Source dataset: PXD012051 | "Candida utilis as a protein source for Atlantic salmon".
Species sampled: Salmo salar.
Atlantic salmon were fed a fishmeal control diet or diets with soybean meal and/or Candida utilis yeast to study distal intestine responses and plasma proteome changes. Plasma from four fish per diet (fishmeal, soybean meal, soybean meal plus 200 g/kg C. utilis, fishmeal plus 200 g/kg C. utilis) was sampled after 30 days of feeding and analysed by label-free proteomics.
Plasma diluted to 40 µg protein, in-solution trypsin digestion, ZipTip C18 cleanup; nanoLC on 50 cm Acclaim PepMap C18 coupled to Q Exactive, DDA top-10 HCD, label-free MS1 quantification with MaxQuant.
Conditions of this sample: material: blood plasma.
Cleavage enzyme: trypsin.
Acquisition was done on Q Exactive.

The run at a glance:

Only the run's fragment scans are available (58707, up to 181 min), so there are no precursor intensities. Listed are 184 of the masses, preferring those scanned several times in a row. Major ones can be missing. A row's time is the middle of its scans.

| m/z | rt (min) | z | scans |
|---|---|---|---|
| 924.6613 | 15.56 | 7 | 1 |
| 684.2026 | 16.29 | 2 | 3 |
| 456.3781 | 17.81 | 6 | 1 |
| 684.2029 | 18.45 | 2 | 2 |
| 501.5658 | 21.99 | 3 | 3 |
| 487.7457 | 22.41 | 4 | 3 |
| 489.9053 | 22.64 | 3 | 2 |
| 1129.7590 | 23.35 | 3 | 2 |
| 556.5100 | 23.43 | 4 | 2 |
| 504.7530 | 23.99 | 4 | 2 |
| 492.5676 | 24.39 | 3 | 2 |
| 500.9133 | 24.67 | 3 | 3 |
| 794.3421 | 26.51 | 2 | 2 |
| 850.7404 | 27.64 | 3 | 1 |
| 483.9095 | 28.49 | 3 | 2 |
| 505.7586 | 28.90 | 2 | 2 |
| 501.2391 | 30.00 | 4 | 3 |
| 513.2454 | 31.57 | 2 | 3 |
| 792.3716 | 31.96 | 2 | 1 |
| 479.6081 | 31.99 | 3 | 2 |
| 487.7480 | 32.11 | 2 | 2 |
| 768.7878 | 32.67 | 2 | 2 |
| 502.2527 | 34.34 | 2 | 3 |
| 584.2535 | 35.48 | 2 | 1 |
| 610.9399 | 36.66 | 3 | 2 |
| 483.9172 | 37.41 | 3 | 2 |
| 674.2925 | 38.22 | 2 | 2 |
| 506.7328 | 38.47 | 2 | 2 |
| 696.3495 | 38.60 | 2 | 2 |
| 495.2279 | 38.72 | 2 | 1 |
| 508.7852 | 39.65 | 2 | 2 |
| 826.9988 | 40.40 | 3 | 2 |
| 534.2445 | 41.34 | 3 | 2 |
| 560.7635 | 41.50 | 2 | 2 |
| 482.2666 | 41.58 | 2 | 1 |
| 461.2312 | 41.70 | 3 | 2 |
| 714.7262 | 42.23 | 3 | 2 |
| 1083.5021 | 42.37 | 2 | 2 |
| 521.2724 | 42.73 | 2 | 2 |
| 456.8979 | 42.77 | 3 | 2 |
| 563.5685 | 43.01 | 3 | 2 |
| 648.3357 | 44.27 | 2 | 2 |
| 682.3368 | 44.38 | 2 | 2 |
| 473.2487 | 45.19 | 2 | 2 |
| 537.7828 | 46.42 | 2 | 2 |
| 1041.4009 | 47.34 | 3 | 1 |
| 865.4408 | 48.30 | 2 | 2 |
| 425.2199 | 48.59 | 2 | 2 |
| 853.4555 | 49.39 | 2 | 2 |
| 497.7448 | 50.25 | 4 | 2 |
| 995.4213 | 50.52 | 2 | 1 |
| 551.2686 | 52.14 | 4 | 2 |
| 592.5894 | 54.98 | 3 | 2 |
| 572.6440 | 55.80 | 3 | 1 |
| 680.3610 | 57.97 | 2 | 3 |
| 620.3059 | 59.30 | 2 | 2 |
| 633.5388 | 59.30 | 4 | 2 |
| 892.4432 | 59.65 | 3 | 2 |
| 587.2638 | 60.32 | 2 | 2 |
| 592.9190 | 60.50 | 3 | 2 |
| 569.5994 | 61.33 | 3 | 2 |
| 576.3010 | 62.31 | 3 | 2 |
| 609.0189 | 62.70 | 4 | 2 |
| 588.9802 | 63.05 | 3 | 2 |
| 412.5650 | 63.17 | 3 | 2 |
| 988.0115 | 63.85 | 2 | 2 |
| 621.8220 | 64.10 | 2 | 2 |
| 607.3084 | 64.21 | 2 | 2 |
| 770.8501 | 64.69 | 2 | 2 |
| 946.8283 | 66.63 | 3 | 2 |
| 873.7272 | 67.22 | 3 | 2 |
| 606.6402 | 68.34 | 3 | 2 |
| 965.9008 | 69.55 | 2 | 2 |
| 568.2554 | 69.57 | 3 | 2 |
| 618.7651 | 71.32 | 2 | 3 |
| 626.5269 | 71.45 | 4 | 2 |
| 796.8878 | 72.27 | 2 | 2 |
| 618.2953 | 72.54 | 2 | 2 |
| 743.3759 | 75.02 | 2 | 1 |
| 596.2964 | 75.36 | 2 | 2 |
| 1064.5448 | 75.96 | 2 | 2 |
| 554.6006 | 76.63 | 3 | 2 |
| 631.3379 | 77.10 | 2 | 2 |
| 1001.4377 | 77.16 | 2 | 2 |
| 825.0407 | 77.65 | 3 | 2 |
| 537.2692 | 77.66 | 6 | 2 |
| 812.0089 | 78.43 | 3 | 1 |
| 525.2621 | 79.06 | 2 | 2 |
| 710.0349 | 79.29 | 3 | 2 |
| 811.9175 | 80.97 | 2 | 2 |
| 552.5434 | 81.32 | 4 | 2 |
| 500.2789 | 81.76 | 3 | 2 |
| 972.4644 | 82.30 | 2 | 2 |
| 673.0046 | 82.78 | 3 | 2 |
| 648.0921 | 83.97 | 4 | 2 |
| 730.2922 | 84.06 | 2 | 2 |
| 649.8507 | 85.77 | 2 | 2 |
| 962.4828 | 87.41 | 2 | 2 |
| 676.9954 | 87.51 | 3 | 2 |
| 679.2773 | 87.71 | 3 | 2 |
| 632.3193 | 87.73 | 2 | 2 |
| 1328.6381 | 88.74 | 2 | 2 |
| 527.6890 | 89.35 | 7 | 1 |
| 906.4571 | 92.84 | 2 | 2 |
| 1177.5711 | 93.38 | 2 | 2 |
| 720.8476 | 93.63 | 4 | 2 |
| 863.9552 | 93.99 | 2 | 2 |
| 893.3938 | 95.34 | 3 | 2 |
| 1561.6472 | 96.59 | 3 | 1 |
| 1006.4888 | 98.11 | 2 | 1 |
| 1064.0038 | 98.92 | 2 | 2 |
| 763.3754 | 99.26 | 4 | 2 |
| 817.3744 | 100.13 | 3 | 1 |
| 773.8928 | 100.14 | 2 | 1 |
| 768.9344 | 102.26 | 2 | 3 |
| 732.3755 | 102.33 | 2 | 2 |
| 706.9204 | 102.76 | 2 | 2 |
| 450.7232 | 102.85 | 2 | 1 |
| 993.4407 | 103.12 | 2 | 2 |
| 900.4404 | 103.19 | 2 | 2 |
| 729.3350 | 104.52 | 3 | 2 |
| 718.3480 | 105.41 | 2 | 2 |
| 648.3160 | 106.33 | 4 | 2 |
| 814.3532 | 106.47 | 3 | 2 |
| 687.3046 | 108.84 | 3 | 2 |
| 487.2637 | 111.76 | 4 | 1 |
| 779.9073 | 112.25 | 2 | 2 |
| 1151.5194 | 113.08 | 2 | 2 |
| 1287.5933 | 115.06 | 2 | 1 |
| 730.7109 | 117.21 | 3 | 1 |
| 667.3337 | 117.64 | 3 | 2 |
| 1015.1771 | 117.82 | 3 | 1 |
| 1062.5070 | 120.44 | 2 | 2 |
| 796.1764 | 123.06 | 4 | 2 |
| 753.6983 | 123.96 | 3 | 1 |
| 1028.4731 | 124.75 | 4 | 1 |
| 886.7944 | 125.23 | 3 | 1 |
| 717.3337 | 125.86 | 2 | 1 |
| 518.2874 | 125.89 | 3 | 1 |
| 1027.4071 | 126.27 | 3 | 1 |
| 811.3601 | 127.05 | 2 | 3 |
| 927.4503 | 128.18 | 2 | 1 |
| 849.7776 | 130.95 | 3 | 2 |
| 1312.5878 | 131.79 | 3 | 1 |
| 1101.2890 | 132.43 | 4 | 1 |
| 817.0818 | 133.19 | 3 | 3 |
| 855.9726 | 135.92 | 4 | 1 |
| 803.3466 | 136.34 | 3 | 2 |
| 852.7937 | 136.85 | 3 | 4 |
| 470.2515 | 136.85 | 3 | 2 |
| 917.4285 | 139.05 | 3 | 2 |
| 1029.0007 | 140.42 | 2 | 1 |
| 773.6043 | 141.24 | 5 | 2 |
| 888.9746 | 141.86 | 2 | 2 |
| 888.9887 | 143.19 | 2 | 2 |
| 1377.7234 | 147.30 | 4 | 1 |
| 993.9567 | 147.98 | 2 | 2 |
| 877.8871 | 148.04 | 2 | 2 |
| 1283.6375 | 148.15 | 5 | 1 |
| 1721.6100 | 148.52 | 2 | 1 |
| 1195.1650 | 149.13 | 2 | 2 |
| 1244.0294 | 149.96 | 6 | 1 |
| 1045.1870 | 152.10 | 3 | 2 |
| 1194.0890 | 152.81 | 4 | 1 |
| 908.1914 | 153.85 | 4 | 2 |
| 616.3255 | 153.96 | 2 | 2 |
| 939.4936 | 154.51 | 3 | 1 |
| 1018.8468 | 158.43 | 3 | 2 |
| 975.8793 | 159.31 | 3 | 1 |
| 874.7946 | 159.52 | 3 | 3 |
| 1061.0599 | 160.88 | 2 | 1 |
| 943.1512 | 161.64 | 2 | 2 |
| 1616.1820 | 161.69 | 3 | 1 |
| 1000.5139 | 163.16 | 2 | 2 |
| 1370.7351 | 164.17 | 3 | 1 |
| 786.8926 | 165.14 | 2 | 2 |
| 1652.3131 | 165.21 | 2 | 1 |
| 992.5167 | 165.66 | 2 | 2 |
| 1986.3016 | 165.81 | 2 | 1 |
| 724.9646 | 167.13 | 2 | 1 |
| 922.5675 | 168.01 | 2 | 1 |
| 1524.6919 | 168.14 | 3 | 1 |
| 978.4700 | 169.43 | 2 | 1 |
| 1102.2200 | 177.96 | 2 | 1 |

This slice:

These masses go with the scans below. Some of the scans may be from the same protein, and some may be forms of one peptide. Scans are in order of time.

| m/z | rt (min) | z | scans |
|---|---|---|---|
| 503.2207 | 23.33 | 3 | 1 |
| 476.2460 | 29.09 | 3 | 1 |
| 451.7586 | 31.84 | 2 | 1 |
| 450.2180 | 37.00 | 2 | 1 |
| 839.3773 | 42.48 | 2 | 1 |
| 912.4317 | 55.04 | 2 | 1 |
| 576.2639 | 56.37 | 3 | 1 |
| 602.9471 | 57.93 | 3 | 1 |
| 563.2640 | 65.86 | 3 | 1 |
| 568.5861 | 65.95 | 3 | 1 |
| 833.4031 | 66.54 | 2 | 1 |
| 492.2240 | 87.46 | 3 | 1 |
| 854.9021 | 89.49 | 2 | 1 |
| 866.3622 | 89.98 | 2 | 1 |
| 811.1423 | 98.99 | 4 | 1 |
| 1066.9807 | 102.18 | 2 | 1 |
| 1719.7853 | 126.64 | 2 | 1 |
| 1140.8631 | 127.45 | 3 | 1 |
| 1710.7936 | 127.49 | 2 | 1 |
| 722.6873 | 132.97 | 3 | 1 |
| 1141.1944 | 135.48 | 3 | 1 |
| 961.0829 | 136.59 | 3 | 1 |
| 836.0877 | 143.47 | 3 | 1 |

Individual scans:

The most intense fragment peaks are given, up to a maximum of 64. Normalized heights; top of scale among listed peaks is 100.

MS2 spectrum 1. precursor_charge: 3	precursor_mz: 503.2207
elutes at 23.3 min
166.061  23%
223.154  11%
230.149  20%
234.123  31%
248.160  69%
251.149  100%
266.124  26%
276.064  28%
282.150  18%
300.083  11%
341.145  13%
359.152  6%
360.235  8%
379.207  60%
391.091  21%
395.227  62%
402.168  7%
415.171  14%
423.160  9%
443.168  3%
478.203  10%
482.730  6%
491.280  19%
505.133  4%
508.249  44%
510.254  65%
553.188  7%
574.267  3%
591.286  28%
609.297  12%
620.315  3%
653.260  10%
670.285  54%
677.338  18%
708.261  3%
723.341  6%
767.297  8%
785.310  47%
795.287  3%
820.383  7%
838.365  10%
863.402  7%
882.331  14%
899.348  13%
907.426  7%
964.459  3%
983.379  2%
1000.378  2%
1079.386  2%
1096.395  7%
Candidate: IHQETNDC[+57.0215]DFTK
Confidence: confident
Other possibilities: n/a
Protein: Serotransferrin-1 (tf1, P80426) (or a close relative)
Labelled peaks: 251.15 -> b2, 248.16 -> y2, 510.25 -> y4, 395.23 -> y3, 379.21 -> b3, 670.29 -> y5, 785.31 -> y6, 508.25 -> b4, 591.29 -> b5-H2O, 276.06 -> DC[+57.0215] internal, 266.12 -> HQ internal, 391.09 -> DC[+57.0215]D internal, 230.15 -> y2-H2O, 882.33 -> y7-NH3, 341.15 -> QET-H2O internal, 899.35 -> y7, 609.30 -> b5, 223.15 -> a2, 653.26 -> y5-NH3, 838.37 -> b7, 767.30 -> y6-H2O, 1096.40 -> b9-NH3, 359.15 -> QET internal, 723.34 -> b6, 505.13 -> NDC[+57.0215]D internal, 983.38 -> y8-NH3

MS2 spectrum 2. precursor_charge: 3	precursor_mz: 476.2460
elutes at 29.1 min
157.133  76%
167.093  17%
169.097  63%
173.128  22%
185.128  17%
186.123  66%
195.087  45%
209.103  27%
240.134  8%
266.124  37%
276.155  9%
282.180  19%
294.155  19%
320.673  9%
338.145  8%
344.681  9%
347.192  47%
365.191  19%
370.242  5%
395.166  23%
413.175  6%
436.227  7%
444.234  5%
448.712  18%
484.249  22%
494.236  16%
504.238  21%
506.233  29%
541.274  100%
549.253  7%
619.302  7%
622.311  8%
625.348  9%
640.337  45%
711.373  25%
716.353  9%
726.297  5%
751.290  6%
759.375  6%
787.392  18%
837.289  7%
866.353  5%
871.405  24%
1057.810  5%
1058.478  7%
Candidate: AIK[+57.0215]WC[+57.0215]AVGHAEK
Confidence: fairly confident
Other possibilities: n/a
Protein: Serotransferrin-1 (tf1, P80426) (or a close relative)
Labelled peaks: 541.27 -> y5, 157.13 -> a2, 347.19 -> y3, 640.34 -> y6, 195.09 -> GH internal, 266.12 -> GHA internal, 209.10 -> HA internal, 711.37 -> y7, 871.41 -> y8, 395.17 -> GHAE internal, 484.25 -> y4, 294.16 -> VGH internal, 365.19 -> AVGH internal, 787.39 -> b6, 185.13 -> b2, 167.09 -> GH-CO internal, 320.67 -> y6++, 276.16 -> y2, 716.35 -> b5, 338.15 -> HAE internal, 370.24 -> b3

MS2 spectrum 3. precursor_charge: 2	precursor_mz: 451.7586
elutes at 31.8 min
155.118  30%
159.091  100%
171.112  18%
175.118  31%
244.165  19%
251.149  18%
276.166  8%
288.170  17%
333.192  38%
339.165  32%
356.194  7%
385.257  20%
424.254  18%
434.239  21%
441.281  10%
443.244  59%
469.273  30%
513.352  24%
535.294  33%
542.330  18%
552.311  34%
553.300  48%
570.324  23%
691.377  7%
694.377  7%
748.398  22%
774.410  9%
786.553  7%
Candidate: [+26.0157]-KGSGLTWK
Confidence: fairly confident
Other possibilities: n/a
Protein: Serotransferrin-1 (tf1, P80426) (or a close relative)
Labelled peaks: 159.09 -> imm(W), 443.24 -> precursor-NH3++, 553.30 -> b6-NH3, 333.19 -> y2, 552.31 -> b6-H2O, 339.17 -> b4-NH3, 155.12 -> b1, 469.27 -> b5, 570.32 -> b6, 748.40 -> y7, 434.24 -> y3, 542.33 -> a6, 171.11 -> GL internal, 441.28 -> a5, 356.19 -> b4, 691.38 -> y6

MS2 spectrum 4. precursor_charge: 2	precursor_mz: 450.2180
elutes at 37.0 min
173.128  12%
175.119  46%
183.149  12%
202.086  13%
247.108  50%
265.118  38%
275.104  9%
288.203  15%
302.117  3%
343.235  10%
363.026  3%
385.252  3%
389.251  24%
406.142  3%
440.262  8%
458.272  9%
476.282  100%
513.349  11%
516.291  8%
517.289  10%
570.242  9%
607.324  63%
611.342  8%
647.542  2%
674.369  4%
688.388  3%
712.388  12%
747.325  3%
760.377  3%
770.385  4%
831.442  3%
Candidate: EYMSTIR
Confidence: confident
Other possibilities: n/a
Protein: Serotransferrin-1 (tf1, P80426) (or a close relative)
Labelled peaks: 476.28 -> y4, 607.32 -> y5, 175.12 -> y1, 265.12 -> a2, 389.25 -> y3, 288.20 -> y2, 458.27 -> y4-H2O, 275.10 -> b2-H2O, 770.39 -> y6, 406.14 -> b3-H2O

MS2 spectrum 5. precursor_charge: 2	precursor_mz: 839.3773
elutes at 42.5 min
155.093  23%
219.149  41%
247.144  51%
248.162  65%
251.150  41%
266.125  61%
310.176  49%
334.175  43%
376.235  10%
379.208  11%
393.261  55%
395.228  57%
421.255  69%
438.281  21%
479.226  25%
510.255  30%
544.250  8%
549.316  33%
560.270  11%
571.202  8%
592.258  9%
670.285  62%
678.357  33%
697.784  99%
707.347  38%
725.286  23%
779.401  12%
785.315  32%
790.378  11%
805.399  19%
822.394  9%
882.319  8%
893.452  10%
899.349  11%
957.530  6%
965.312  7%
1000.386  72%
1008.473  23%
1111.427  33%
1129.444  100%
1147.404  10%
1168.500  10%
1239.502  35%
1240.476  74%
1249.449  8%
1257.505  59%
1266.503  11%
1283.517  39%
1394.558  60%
Compared with scan 1, this peptide measures about 170.10 Da heavier. The peaks in common include scan 1's y2, y3, y4, y5, y6 and y7. Moved by the same mass: scan 1's b2 to 421.26 (b4 here), b3 to 549.32 (b5 here), b4 to 678.36 (b6 here), b5 to 779.40 (b7 here), b6 to 893.45 (b8 here).
Candidate: GLIHQETNDC[+57.0215]DFTK
Confidence: confident
Other possibilities: n/a
Protein: Serotransferrin-1 (tf1, P80426) (or a close relative)
Labelled peaks: 1129.44 -> y9, 697.78 -> y11++, 1240.48 -> y10-NH3, 421.26 -> b4, 248.16 -> y2, 670.29 -> y5, 266.13 -> HQ internal, 1394.56 -> y11, 1257.51 -> y10, 395.23 -> y3, 393.26 -> a4, 251.15 -> IH internal, 1283.52 -> b11, 1239.50 -> y10-H2O, 678.36 -> b6, 549.32 -> b5, 1111.43 -> y9-H2O, 785.32 -> y6, 510.26 -> y4, 1008.47 -> b9, 779.40 -> b7, 899.35 -> y7, 1266.50 -> b11-NH3, 379.21 -> IHQ internal, 1168.50 -> b10, 893.45 -> b8, 882.32 -> y7-NH3

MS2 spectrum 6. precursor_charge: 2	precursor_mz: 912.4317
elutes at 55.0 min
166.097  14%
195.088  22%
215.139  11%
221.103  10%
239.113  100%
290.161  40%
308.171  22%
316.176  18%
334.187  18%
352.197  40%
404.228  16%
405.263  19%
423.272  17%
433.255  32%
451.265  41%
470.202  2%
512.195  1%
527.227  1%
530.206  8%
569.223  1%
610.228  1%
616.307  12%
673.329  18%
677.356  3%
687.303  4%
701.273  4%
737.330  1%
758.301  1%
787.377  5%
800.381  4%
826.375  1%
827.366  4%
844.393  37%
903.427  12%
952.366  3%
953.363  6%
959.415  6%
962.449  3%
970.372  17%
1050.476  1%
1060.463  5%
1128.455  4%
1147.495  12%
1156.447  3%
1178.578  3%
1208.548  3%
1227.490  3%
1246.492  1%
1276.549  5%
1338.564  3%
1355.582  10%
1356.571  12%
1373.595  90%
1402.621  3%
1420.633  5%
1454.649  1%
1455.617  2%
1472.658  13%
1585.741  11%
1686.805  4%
Candidate: HTIVPESTDGNGPDWAK
Confidence: confident
Other possibilities: n/a
Protein: Serotransferrin-1 (tf1, P80426) (or a close relative)
Labelled peaks: 239.11 -> b2, 1373.60 -> y13, 451.27 -> b4, 352.20 -> b3, 844.39 -> y8, 433.26 -> b4-H2O, 334.19 -> b3-H2O, 673.33 -> y6, 423.27 -> a4, 404.23 -> y3, 1472.66 -> y14, 903.43 -> precursor-H2O++, 1356.57 -> y13-NH3, 1147.50 -> y11, 616.31 -> y5, 1585.74 -> y15, 215.14 -> TI internal, 221.10 -> b2-H2O, 1355.58 -> y13-H2O, 530.21 -> PESTD internal, 959.42 -> y9, 1060.46 -> y10, 787.38 -> y7, 1276.55 -> y12, 1420.63 -> b14, 827.37 -> y8-NH3, 687.30 -> y13++, 1686.81 -> y16, 1402.62 -> b14-H2O, 962.45 -> b9-H2O, 677.36 -> b6, 1208.55 -> b12, 1455.62 -> y14-NH3, 470.20 -> PDWA internal, 1454.65 -> y14-H2O, 826.38 -> y8-H2O

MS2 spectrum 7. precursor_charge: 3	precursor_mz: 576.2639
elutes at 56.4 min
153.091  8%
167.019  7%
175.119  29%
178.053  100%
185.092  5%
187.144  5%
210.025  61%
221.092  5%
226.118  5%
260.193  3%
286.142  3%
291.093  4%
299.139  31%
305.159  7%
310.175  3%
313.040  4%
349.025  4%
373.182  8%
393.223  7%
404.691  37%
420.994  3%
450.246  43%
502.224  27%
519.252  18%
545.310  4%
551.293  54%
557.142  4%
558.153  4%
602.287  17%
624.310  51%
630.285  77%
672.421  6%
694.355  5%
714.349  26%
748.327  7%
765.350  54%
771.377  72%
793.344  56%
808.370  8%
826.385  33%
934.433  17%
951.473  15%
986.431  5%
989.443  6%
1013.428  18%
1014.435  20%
Candidate: RSEEQYYGYTGAFR
Confidence: confident
Other possibilities: n/a
Protein: Serotransferrin-1 (tf1, P80426) (or a close relative)
Labelled peaks: 630.29 -> b5, 771.38 -> y7, 793.34 -> b6, 551.29 -> y5, 765.35 -> a6, 450.25 -> y4, 175.12 -> y1, 502.22 -> b4, 714.35 -> y6, 1014.44 -> b8 M+1, 1013.43 -> b8, 934.43 -> y8, 602.29 -> a5, 373.18 -> b3, 305.16 -> y2-NH3, 393.22 -> y3, 221.09 -> YG internal

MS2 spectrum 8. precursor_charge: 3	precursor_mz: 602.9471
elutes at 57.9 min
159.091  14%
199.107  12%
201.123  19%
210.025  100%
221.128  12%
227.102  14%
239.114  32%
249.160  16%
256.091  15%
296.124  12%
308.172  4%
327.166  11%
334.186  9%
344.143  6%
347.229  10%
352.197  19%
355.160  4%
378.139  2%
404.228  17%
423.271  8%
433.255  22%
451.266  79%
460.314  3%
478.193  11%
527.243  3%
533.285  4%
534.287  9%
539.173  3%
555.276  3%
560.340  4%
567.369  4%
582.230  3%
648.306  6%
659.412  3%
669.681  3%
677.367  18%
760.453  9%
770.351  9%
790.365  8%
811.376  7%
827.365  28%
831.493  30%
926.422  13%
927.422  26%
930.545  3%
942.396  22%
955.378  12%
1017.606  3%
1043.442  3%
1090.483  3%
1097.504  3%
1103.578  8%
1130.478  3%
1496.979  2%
Compared with scan 6, the neutral mass is about 17.03 Da lighter. Recurring here: scan 6's b2, b3, b4, b6 and y3. Moved by the same mass: that scan's y7 to 770.35, y8 to 827.37, y9 to 942.40, y10 to 1043.44, y11 to 1130.48.
Candidate: HTIVPESTDGN[-17.0265]GPDWAK
Confidence: leaning
Other possibilities: n/a
Protein: Serotransferrin-1 (tf1, P80426) (or a close relative), if the peptide is right
Labelled peaks: 451.27 -> b4, 239.11 -> b2, 827.37 -> y8, 433.26 -> b4-H2O, 942.40 -> y9, 201.12 -> y2-NH3, 352.20 -> b3, 677.37 -> b6, 404.23 -> y3, 159.09 -> imm(W), 227.10 -> PE internal, 199.11 -> PE-CO internal, 334.19 -> b3-H2O, 770.35 -> y7, 423.27 -> a4, 1043.44 -> y10, 1130.48 -> y11

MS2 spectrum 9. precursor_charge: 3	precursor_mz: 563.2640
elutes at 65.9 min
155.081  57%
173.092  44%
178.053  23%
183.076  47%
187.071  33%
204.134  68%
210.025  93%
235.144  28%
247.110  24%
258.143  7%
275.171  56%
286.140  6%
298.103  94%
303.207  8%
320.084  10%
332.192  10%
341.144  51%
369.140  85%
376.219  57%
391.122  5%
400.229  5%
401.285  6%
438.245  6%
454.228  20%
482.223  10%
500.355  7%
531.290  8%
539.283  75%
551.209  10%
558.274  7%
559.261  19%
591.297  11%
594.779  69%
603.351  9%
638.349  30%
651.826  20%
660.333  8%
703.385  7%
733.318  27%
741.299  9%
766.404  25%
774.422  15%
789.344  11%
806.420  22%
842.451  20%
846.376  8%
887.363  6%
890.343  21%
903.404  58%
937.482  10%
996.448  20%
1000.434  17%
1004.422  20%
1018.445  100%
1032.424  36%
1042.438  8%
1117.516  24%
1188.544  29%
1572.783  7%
Candidate: EADAIAVDGGEVYTAGK and a sodium ion in place of a proton (+21.982 Da), position not fixed by the fragments
Confidence: fairly confident
Other possibilities: n/a
Protein: Serotransferrin-1 (tf1, P80426) (or a close relative)
Labelled peaks: 1018.45 -> y10, 298.10 -> b3-H2O, 369.14 -> b4-H2O, 539.28 -> y5, 594.78 -> y12++, 204.13 -> y2, 376.22 -> y4, 275.17 -> y3, 183.08 -> b2-H2O, 173.09 -> a2, 1032.42 -> b11-H2O, 187.07 -> AD internal, 638.35 -> y6, 1188.54 -> y12, 1117.52 -> y11, 559.26 -> y11++, 1000.43 -> y10-H2O, 482.22 -> b5-H2O, 258.14 -> y3-NH3, 286.14 -> AVD internal

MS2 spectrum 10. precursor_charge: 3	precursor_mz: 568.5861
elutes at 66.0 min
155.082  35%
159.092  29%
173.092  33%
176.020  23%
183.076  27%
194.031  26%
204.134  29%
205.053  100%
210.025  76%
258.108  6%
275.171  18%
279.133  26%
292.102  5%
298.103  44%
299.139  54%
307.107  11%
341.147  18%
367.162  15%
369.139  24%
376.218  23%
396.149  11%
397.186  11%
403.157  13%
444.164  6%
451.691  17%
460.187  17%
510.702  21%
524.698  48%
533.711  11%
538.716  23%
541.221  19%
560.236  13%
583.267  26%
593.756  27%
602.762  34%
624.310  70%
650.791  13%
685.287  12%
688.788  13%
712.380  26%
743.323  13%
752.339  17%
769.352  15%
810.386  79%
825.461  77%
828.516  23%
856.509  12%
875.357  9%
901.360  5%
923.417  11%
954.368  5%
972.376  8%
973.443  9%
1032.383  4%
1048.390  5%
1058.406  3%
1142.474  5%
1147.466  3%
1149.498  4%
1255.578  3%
Candidate: EADAIAVDGGEVYTAGK plus a calcium ion in place of two protons (+37.947 Da), site not determined
Confidence: tentative
Other possibilities: n/a
Protein: Serotransferrin-1 (tf1, P80426) (or a close relative), if the peptide is right
Labelled peaks: 298.10 -> b3-H2O, 602.76 -> y12++, 173.09 -> a2, 204.13 -> y2, 593.76 -> y12-H2O++, 183.08 -> b2-H2O, 369.14 -> b4-H2O, 376.22 -> y4, 275.17 -> y3, 752.34 -> y15++, 743.32 -> y15-H2O++, 650.79 -> y13-NH3++, 258.11 -> ADA internal, 1048.39 -> b11-H2O, 1147.47 -> b12-H2O

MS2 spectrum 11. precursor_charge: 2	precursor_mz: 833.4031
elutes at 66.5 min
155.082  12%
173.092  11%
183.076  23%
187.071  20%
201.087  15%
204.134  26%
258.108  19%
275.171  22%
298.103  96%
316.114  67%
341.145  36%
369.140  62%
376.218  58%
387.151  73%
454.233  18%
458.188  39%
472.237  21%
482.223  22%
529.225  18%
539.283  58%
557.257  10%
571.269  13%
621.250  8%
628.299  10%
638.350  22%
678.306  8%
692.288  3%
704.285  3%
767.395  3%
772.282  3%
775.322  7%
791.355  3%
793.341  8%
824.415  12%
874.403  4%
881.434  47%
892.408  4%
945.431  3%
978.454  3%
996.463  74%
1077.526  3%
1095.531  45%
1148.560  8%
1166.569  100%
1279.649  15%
Against scan 9, the neutral mass is about 21.98 Da lighter. Shared peaks include that scan's y2, y3, y4, y5 and y6. Shifted by that mass: that scan's y10 to 996.46, y11 to 1095.53, y12 to 1166.57.
Candidate: EADAIAVDGGEVYTAGK
Confidence: confident
Other possibilities: n/a
Protein: Serotransferrin-1 (tf1, P80426) (or a close relative)
Labelled peaks: 1166.57 -> y12, 298.10 -> b3-H2O, 996.46 -> y10, 387.15 -> b4, 316.11 -> b3, 369.14 -> b4-H2O, 376.22 -> y4, 539.28 -> y5, 881.43 -> y9, 1095.53 -> y11, 204.13 -> y2, 183.08 -> b2-H2O, 275.17 -> y3, 638.35 -> y6, 482.22 -> b5-H2O, 187.07 -> AD internal, 258.11 -> ADA internal, 201.09 -> b2, 1279.65 -> y13, 571.27 -> b6, 824.42 -> y8, 173.09 -> a2, 1148.56 -> y12-H2O, 767.40 -> y7, 978.45 -> y10-H2O, 1077.53 -> y11-H2O

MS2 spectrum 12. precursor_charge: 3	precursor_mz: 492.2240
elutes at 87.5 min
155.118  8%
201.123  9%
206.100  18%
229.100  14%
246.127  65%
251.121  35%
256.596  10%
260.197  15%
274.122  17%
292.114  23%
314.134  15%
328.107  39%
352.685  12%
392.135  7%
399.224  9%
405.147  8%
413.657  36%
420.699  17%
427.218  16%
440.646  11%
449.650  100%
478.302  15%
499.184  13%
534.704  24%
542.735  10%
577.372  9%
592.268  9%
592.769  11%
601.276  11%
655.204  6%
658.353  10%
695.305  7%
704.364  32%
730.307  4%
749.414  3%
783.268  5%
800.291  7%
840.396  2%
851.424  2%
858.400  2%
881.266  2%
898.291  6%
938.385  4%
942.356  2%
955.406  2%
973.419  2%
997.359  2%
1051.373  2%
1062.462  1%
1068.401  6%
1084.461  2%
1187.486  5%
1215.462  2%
Candidate: C[+57.0215]LVEDAGDVAFIK and a calcium ion in place of two protons (+37.947 Da), position not fixed by the fragments
Confidence: fairly confident
Other possibilities: n/a
Protein: Serotransferrin-1 (tf1, P80426) (or a close relative)
Labelled peaks: 246.13 -> a2, 274.12 -> b2, 260.20 -> y2, 478.30 -> y4, 592.77 -> y11-NH3++, 601.28 -> y11++, 542.74 -> y10-H2O++, 577.37 -> y5, 592.27 -> y11-H2O++, 1068.40 -> b10, 898.29 -> b8, 655.20 -> b5, 783.27 -> b7, 749.41 -> y7, 1084.46 -> y10-H2O, 997.36 -> b9, 973.42 -> y9, 1215.46 -> b11, 955.41 -> y9-H2O

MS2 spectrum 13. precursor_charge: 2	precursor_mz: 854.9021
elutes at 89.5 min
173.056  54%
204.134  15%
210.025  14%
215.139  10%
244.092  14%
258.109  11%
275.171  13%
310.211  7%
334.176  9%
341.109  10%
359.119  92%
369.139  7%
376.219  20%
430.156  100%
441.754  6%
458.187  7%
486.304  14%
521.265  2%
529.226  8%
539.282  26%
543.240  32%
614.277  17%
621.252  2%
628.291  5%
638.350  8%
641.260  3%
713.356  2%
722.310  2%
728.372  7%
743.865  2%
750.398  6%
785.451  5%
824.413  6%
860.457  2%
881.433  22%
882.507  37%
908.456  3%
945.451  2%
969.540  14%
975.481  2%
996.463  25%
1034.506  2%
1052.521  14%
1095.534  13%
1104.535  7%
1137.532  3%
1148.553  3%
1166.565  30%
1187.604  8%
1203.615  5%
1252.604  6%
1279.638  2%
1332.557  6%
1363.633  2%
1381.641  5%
Relative to scan 11, this peptide measures about 43.00 Da heavier. Shared peaks include that scan's y4, y5, y6, y8, y9, y10, y11 and y12. Moved by the same mass: scan 11's b2 to 244.09, b3 to 359.12, b4 to 430.16, b6 to 614.28.
Candidate: [+43.0058]-EADAIAVDGGEVYTAGK
Confidence: fairly confident
Other possibilities: n/a
Protein: Serotransferrin-1 (tf1, P80426) (or a close relative)
Labelled peaks: 430.16 -> b4, 359.12 -> b3, 173.06 -> b1, 543.24 -> b5, 1166.57 -> y12, 539.28 -> y5, 996.46 -> y10, 881.43 -> y9, 376.22 -> y4, 614.28 -> b6, 204.13 -> y2, 244.09 -> b2, 275.17 -> y3, 1095.53 -> y11, 258.11 -> ADA internal, 341.11 -> b3-H2O, 638.35 -> y6, 824.41 -> y8, 1148.55 -> y12-H2O

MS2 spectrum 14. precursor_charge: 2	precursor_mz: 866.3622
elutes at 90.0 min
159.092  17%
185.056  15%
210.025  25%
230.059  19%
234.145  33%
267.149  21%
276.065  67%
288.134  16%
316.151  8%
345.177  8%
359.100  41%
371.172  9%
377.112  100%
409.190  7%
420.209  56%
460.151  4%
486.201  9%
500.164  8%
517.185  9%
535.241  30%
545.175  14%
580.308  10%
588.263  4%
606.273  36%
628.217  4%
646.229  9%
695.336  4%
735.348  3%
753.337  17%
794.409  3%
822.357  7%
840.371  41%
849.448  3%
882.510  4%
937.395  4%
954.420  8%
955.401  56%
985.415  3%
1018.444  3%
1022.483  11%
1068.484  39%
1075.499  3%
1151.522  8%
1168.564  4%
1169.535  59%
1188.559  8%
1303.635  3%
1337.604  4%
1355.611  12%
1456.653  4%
Candidate: C[+57.0215]DTWTIN[+0.9840]SFADGESK
Confidence: confident
Other possibilities: n/a
Protein: Serotransferrin-1 (tf1, P80426) (or a close relative)
Labelled peaks: 377.11 -> b3, 276.07 -> b2, 1169.54 -> y11, 955.40 -> y9, 420.21 -> y4, 359.10 -> b3-H2O, 840.37 -> y8, 1068.48 -> y10, 606.27 -> y6, 234.15 -> y2, 535.24 -> y5, 753.34 -> y7, 159.09 -> imm(W), 288.13 -> TW internal, 1355.61 -> y12, 646.23 -> b5-H2O, 316.15 -> IN[+0.9840]S internal, 345.18 -> y3-H2O, 1151.52 -> y11-H2O, 822.36 -> y8-H2O, 1337.60 -> y12-H2O, 1456.65 -> y13, 937.40 -> y9-H2O, 588.26 -> y6-H2O

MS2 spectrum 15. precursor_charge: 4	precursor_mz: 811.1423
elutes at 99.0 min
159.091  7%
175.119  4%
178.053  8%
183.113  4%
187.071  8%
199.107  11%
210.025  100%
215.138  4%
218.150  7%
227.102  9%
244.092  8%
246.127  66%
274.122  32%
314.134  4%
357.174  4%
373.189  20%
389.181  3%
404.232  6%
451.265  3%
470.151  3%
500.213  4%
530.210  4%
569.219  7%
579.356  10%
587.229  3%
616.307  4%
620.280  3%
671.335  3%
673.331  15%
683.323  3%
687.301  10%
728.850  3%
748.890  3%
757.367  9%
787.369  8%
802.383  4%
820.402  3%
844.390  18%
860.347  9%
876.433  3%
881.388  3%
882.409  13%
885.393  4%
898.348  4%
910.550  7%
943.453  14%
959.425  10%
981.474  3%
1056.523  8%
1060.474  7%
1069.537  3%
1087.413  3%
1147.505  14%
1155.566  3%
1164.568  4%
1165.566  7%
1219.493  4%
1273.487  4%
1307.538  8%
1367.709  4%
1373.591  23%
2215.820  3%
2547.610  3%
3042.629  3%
Relative to scan 6, this peptide measures about 1417.69 Da heavier. Recurring here: that scan's y5, y6, y7, y8, y10, y11, y13 and y13++.
Candidate: C[+57.0215]LVEDAGDVAFIKHTIVPESTDGNGPDWAK
Confidence: fairly confident
Other possibilities: n/a
Protein: Serotransferrin-1 (tf1, P80426) (or a close relative)
Labelled peaks: 246.13 -> a2, 274.12 -> b2, 1373.59 -> y13, 373.19 -> b3, 844.39 -> y8, 673.33 -> y6, 1147.51 -> y11, 199.11 -> PE-CO internal, 687.30 -> y13++, 959.43 -> b9, 227.10 -> PE internal, 860.35 -> b8, 787.37 -> y7, 187.07 -> DA internal, 244.09 -> DAG internal, 159.09 -> imm(W), 1060.47 -> y10, 218.15 -> y2, 404.23 -> y3, 530.21 -> PESTD internal, 215.14 -> TI internal, 314.13 -> PES internal, 616.31 -> y5, 451.27 -> HTIV internal, 587.23 -> PESTDG internal, 820.40 -> b15-NH3++, 876.43 -> b16-H2O++

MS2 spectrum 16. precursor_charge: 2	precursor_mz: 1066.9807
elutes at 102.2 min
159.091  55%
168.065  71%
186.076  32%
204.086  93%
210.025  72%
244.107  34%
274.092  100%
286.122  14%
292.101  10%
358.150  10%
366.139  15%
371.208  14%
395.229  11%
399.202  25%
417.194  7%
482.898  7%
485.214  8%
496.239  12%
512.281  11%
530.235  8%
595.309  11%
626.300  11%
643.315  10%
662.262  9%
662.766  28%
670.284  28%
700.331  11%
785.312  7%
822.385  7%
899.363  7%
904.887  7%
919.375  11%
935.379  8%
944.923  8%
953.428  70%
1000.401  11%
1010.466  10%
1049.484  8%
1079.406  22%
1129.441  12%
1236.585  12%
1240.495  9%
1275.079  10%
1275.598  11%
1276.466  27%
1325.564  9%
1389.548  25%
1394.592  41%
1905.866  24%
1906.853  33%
Against scan 5, this peptide measures about 455.21 Da heavier. The peaks in common include that scan's y3, y5, y6, y7 and y9.
Candidate: NIPMGLIHQETNDC[+57.0215]DFTK
Confidence: fairly confident
Other possibilities: n/a
Protein: Serotransferrin-1 (tf1, P80426) (or a close relative)
Labelled peaks: 953.43 -> y16++, 670.28 -> y5, 1905.87 -> y16, 286.12 -> PMG internal, 1129.44 -> y9, 395.23 -> y3, 1000.40 -> y8, 1240.50 -> y10-NH3, 944.92 -> y16-NH3++, 785.31 -> y6, 899.36 -> y7, 904.89 -> y15++

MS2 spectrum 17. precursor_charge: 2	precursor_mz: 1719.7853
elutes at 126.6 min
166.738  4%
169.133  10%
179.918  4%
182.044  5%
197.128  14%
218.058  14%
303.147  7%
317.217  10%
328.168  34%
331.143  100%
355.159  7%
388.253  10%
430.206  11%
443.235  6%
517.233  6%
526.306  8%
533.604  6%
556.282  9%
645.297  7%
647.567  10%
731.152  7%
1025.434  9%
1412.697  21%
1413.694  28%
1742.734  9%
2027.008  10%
Candidate: C[+57.0215]GLVPVM[+15.9949]VEQYDADLC[+57.0215]SAPGEASSYYAVAVAK picked at isotope +2
Confidence: doubtful
Other possibilities: C[+57.0215]GLVPVM[+15.9949]VEQ[+0.9840]YDADLC[+57.0215]SAPGEASSYYAVAVAK picked at isotope +1 (doubtful)
Protein: Serotransferrin-1 (tf1, P80426) (or a close relative), if the peptide is right
Labelled peaks, assuming the first: 331.14 -> b3, 1413.69 -> y14 M+1, 1412.70 -> y14, 218.06 -> b2, 197.13 -> VP internal, 430.21 -> b4, 169.13 -> VP-CO internal, 388.25 -> y4, 317.22 -> y3, 355.16 -> APGE internal, 303.15 -> a3

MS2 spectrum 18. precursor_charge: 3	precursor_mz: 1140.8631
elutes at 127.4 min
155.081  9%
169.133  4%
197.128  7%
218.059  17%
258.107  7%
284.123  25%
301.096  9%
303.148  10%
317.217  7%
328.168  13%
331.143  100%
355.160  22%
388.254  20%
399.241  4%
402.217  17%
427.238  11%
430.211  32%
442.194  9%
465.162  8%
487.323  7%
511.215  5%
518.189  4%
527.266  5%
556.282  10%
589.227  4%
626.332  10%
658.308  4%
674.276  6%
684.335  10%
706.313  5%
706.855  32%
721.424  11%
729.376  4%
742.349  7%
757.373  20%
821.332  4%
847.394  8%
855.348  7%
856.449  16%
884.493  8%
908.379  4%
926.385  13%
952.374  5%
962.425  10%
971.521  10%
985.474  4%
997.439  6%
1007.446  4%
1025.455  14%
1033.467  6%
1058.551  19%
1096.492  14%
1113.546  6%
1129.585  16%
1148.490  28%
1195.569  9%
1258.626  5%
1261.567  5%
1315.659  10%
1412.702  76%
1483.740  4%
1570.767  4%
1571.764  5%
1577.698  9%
Candidate: C[+57.0215]GLVPVMVEQYDADLC[+57.0215]SAPGEASSYYAVAVAK
Confidence: confident
Other possibilities: n/a
Protein: Serotransferrin-1 (tf1, P80426) (or a close relative)
Labelled peaks: 331.14 -> b3, 1412.70 -> y14, 706.86 -> y14++, 430.21 -> b4, 284.12 -> PGE internal, 355.16 -> APGE internal, 388.25 -> y4, 757.37 -> b7, 1058.55 -> y10, 402.22 -> a4, 218.06 -> b2, 1129.59 -> y11, 856.45 -> b8, 328.17 -> PVM internal, 721.42 -> y7, 427.24 -> VPVM internal, 684.34 -> PVMVEQ internal, 971.52 -> y9, 556.28 -> PVMVE internal, 626.33 -> b6, 303.15 -> a3, 1315.66 -> y13, 1577.70 -> b14, 442.19 -> PGEAS internal, 155.08 -> PG internal, 465.16 -> YDAD internal, 884.49 -> y8, 487.32 -> y5, 197.13 -> VP internal, 317.22 -> y3, 258.11 -> EQ internal, 1113.55 -> b10, 527.27 -> b5, 1258.63 -> y12, 1571.76 -> y16 M+1, 169.13 -> VP-CO internal, 729.38 -> a7, 985.47 -> b9, 1570.77 -> y16, 1483.74 -> y15

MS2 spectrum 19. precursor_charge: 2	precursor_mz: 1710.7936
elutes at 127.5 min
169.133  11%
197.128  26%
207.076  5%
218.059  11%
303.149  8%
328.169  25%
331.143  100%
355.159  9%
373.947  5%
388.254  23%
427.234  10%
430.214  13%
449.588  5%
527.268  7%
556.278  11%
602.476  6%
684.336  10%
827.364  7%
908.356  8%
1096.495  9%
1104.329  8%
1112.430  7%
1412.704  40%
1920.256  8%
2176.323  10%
The same neutral mass as scan 18, in a different charge state and at about the same time. Recurring here: that scan's b2, b3, b4, b5, y4 and y14.
Candidate: C[+57.0215]GLVPVMVEQYDADLC[+57.0215]SAPGEASSYYAVAVAK
Confidence: tentative
Other possibilities: n/a
Protein: Serotransferrin-1 (tf1, P80426) (or a close relative), if the peptide is right
Labelled peaks: 331.14 -> b3, 1412.70 -> y14, 197.13 -> VP internal, 328.17 -> PVM internal, 388.25 -> y4, 430.21 -> b4, 169.13 -> VP-CO internal, 556.28 -> PVMVE internal, 218.06 -> b2, 427.23 -> VPVM internal, 684.34 -> PVMVEQ internal, 355.16 -> APGE internal, 303.15 -> a3, 527.27 -> b5

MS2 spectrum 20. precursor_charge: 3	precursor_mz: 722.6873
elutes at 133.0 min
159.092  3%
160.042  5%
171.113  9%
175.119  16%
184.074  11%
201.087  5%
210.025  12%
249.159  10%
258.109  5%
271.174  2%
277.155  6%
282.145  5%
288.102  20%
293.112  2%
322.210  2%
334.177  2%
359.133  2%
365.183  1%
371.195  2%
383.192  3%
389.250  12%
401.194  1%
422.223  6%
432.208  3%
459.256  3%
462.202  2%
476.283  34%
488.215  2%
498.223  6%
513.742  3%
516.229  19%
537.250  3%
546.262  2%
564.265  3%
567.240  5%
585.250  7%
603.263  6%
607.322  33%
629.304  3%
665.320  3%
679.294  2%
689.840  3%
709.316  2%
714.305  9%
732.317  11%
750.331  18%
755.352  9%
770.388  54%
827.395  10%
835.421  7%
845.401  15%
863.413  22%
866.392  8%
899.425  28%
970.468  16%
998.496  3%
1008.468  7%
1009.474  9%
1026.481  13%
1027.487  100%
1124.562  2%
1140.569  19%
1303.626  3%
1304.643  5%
Compared with scan 4, the neutral mass is about 1266.62 Da heavier. Recurring here: scan 4's y1, y3, y4, y5 and y6.
Candidate: PTTTDSFLYLGAEYMSTIR
Confidence: confident
Other possibilities: n/a
Protein: Serotransferrin-1 (tf1, P80426) (or a close relative)
Labelled peaks: 1027.49 -> y9, 770.39 -> y6, 476.28 -> y4, 607.32 -> y5, 899.43 -> y7, 863.41 -> b8, 516.23 -> b5, 1140.57 -> y10, 750.33 -> b7, 970.47 -> y8, 175.12 -> y1, 845.40 -> b8-H2O, 1026.48 -> b9, 389.25 -> y3, 732.32 -> b7-H2O, 249.16 -> LY-CO internal, 1009.47 -> y9-H2O, 171.11 -> a2, 835.42 -> a8, 585.25 -> b6-H2O, 1008.47 -> b9-H2O, 498.22 -> b5-H2O, 603.26 -> b6, 277.16 -> LY internal, 282.15 -> b3-H2O, 258.11 -> GAE internal, 201.09 -> AE internal, 383.19 -> b4-H2O, 459.26 -> y4-NH3, 1303.63 -> y11, 334.18 -> YLG internal, 293.11 -> EY internal, 271.17 -> y2-NH3, 371.20 -> LGAE internal

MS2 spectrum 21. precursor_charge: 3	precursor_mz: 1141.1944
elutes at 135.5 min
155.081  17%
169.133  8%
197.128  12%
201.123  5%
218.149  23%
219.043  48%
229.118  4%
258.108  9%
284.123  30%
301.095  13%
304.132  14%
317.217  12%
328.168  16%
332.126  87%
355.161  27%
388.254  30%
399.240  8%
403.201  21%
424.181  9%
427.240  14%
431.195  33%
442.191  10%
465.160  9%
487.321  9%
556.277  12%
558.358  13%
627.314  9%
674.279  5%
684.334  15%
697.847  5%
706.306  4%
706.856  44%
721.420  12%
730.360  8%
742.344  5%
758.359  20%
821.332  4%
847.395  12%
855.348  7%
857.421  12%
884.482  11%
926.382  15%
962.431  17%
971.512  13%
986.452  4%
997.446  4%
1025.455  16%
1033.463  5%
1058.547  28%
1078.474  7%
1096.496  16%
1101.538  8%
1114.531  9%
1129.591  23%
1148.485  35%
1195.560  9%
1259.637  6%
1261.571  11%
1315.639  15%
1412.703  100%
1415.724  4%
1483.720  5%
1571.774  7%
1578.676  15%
Candidate: unassigned

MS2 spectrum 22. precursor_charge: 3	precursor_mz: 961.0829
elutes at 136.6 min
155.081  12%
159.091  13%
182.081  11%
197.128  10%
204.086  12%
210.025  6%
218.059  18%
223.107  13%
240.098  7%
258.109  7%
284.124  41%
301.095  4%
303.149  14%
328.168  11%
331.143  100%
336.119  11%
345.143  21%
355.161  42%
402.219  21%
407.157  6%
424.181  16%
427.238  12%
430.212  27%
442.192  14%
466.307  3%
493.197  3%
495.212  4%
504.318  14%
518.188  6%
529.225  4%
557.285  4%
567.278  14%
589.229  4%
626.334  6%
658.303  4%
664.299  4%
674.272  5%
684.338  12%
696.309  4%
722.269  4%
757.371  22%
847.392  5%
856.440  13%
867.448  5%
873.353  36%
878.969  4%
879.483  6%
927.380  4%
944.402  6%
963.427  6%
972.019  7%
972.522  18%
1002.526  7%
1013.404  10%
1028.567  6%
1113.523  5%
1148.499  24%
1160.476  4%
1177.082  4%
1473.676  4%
Compared with scan 18, the neutral mass is about 539.34 Da lighter. Shared peaks include that scan's b2, b3, b4, b6, b7, b8 and b10. Moved by the same mass: scan 18's y7 to 182.08 (y1 here), y8 to 345.14 (y2 here), y14 to 873.35 (y8 here), y15 to 944.40 (y9 here).
Candidate: C[+57.0215]GLVPVMVEQYDADLC[+57.0215]SAPGEASSYY
Confidence: fairly confident
Other possibilities: n/a
Protein: Serotransferrin-1 (tf1, P80426) (or a close relative)
Labelled peaks: 331.14 -> b3, 355.16 -> APGE internal, 284.12 -> PGE internal, 873.35 -> y8, 430.21 -> b4, 757.37 -> b7, 345.14 -> y2, 402.22 -> a4, 218.06 -> b2, 442.19 -> PGEAS internal, 303.15 -> a3, 856.44 -> b8, 684.34 -> PVMVEQ internal, 427.24 -> VPVM internal, 328.17 -> PVM internal, 182.08 -> y1, 1013.40 -> y10-H2O, 240.10 -> GEA-H2O internal, 258.11 -> GEA internal, 407.16 -> QYD internal, 626.33 -> b6, 944.40 -> y9, 1113.52 -> b10, 529.23 -> PGEASS internal

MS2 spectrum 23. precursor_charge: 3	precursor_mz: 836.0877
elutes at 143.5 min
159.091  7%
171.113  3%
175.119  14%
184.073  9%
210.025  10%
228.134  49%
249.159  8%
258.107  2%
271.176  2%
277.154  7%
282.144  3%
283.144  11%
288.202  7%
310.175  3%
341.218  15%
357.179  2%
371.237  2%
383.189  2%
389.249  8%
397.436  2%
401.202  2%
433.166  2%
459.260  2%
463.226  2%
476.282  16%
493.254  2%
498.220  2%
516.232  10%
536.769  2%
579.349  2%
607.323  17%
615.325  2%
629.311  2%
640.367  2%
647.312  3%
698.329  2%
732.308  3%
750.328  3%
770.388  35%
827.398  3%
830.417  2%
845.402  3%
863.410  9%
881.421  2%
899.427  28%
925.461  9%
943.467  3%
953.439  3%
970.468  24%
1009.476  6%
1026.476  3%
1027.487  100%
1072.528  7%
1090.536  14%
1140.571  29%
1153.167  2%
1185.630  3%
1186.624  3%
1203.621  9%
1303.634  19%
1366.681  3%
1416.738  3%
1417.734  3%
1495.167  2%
Against scan 20, the neutral mass is about 340.20 Da heavier. The peaks in common include scan 20's y4, y5, y6, y7, y8, y9, y10 and y11. Shifted by that mass: that scan's b6 to 943.47 (b9 here), b7 to 1090.54 (b10 here), b8 to 1203.62 (b11 here), b9 to 1366.68 (b12 here).
Candidate: VQLPTTTDSFLYLGAEYMSTIR
Confidence: confident
Other possibilities: n/a
Protein: Serotransferrin-1 (tf1, P80426) (or a close relative)
Labelled peaks: 1027.49 -> y9, 228.13 -> b2, 770.39 -> y6, 1140.57 -> y10, 899.43 -> y7, 970.47 -> y8, 1303.63 -> y11, 607.32 -> y5, 476.28 -> y4, 341.22 -> b3, 1090.54 -> b10, 175.12 -> y1, 516.23 -> PTTTD internal, 1203.62 -> b11, 925.46 -> b9-H2O, 249.16 -> LY-CO internal, 389.25 -> y3, 288.20 -> y2, 1072.53 -> b10-H2O, 277.15 -> LY internal, 1009.48 -> y9-H2O, 943.47 -> b9, 1026.48 -> y18-NH3++, 953.44 -> y8-NH3, 1366.68 -> b12, 171.11 -> LG internal, 830.42 -> precursor-NH3+++, 459.26 -> y4-NH3, 271.18 -> y2-NH3, 258.11 -> GAE internal, 371.24 -> y3-H2O, 401.20 -> PTTT internal, 881.42 -> y7-H2O, 640.37 -> b6

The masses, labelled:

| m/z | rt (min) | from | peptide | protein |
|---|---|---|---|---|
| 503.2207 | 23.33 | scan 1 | IHQETNDC[+57.0215]DFTK | tf1 (or a close relative) |
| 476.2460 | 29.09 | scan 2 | AIK[+57.0215]WC[+57.0215]AVGHAEK | tf1 (or a close relative) |
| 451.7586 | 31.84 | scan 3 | [+26.0157]-KGSGLTWK | tf1 (or a close relative) |
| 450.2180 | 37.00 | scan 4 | EYMSTIR | tf1 (or a close relative) |
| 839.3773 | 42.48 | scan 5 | GLIHQETNDC[+57.0215]DFTK | tf1 (or a close relative) |
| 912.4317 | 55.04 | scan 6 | HTIVPESTDGNGPDWAK | tf1 (or a close relative) |
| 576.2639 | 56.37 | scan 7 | RSEEQYYGYTGAFR | tf1 (or a close relative) |
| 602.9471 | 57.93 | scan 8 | HTIVPESTDGN[-17.0265]GPDWAK (uncertain) | tf1 (or a close relative), if the peptide is right |
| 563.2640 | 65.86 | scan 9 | EADAIAVDGGEVYTAGK, carrying a sodium ion in place of a proton (+21.982 Da) at an undetermined site | tf1 (or a close relative) |
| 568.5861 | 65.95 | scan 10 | EADAIAVDGGEVYTAGK with a calcium ion in place of two protons (+37.947 Da); the site is not settled (only a guess) | tf1 (or a close relative), if the peptide is right |
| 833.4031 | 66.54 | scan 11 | EADAIAVDGGEVYTAGK | tf1 (or a close relative) |
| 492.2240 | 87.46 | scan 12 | C[+57.0215]LVEDAGDVAFIK and a calcium ion in place of two protons (+37.947 Da), position not fixed by the fragments | tf1 (or a close relative) |
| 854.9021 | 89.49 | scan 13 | [+43.0058]-EADAIAVDGGEVYTAGK | tf1 (or a close relative) |
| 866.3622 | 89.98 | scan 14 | C[+57.0215]DTWTIN[+0.9840]SFADGESK | tf1 (or a close relative) |
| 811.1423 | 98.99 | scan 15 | C[+57.0215]LVEDAGDVAFIKHTIVPESTDGNGPDWAK | tf1 (or a close relative) |
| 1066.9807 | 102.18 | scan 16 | NIPMGLIHQETNDC[+57.0215]DFTK | tf1 (or a close relative) |
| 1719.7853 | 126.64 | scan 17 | C[+57.0215]GLVPVM[+15.9949]VEQYDADLC[+57.0215]SAPGEASSYYAVAVAK picked at isotope +2 (only a guess) | tf1 (or a close relative), if the peptide is right |
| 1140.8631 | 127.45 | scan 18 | C[+57.0215]GLVPVMVEQYDADLC[+57.0215]SAPGEASSYYAVAVAK | tf1 (or a close relative) |
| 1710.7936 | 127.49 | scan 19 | C[+57.0215]GLVPVMVEQYDADLC[+57.0215]SAPGEASSYYAVAVAK (uncertain) | tf1 (or a close relative), if the peptide is right |
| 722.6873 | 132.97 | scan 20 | PTTTDSFLYLGAEYMSTIR | tf1 (or a close relative) |
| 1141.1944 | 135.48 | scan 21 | unlabelled | - |
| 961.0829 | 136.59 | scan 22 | C[+57.0215]GLVPVMVEQYDADLC[+57.0215]SAPGEASSYY | tf1 (or a close relative) |
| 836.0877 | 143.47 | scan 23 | VQLPTTTDSFLYLGAEYMSTIR | tf1 (or a close relative) |

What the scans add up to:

- Scans 1, 2, 3, 4, 5, 6, 7, 9, 11, 12, 13, 14, 15, 16, 18, 20, 22 and 23: 16 peptides of Serotransferrin-1 (tf1, P80426). These scans cover residues 304-325, 339-350, 353-367, 387-443, 462-479 and 515-558 of its 690 residues. Each could also come from a close relative. Scans 8, 10, 17 and 19 may belong here too.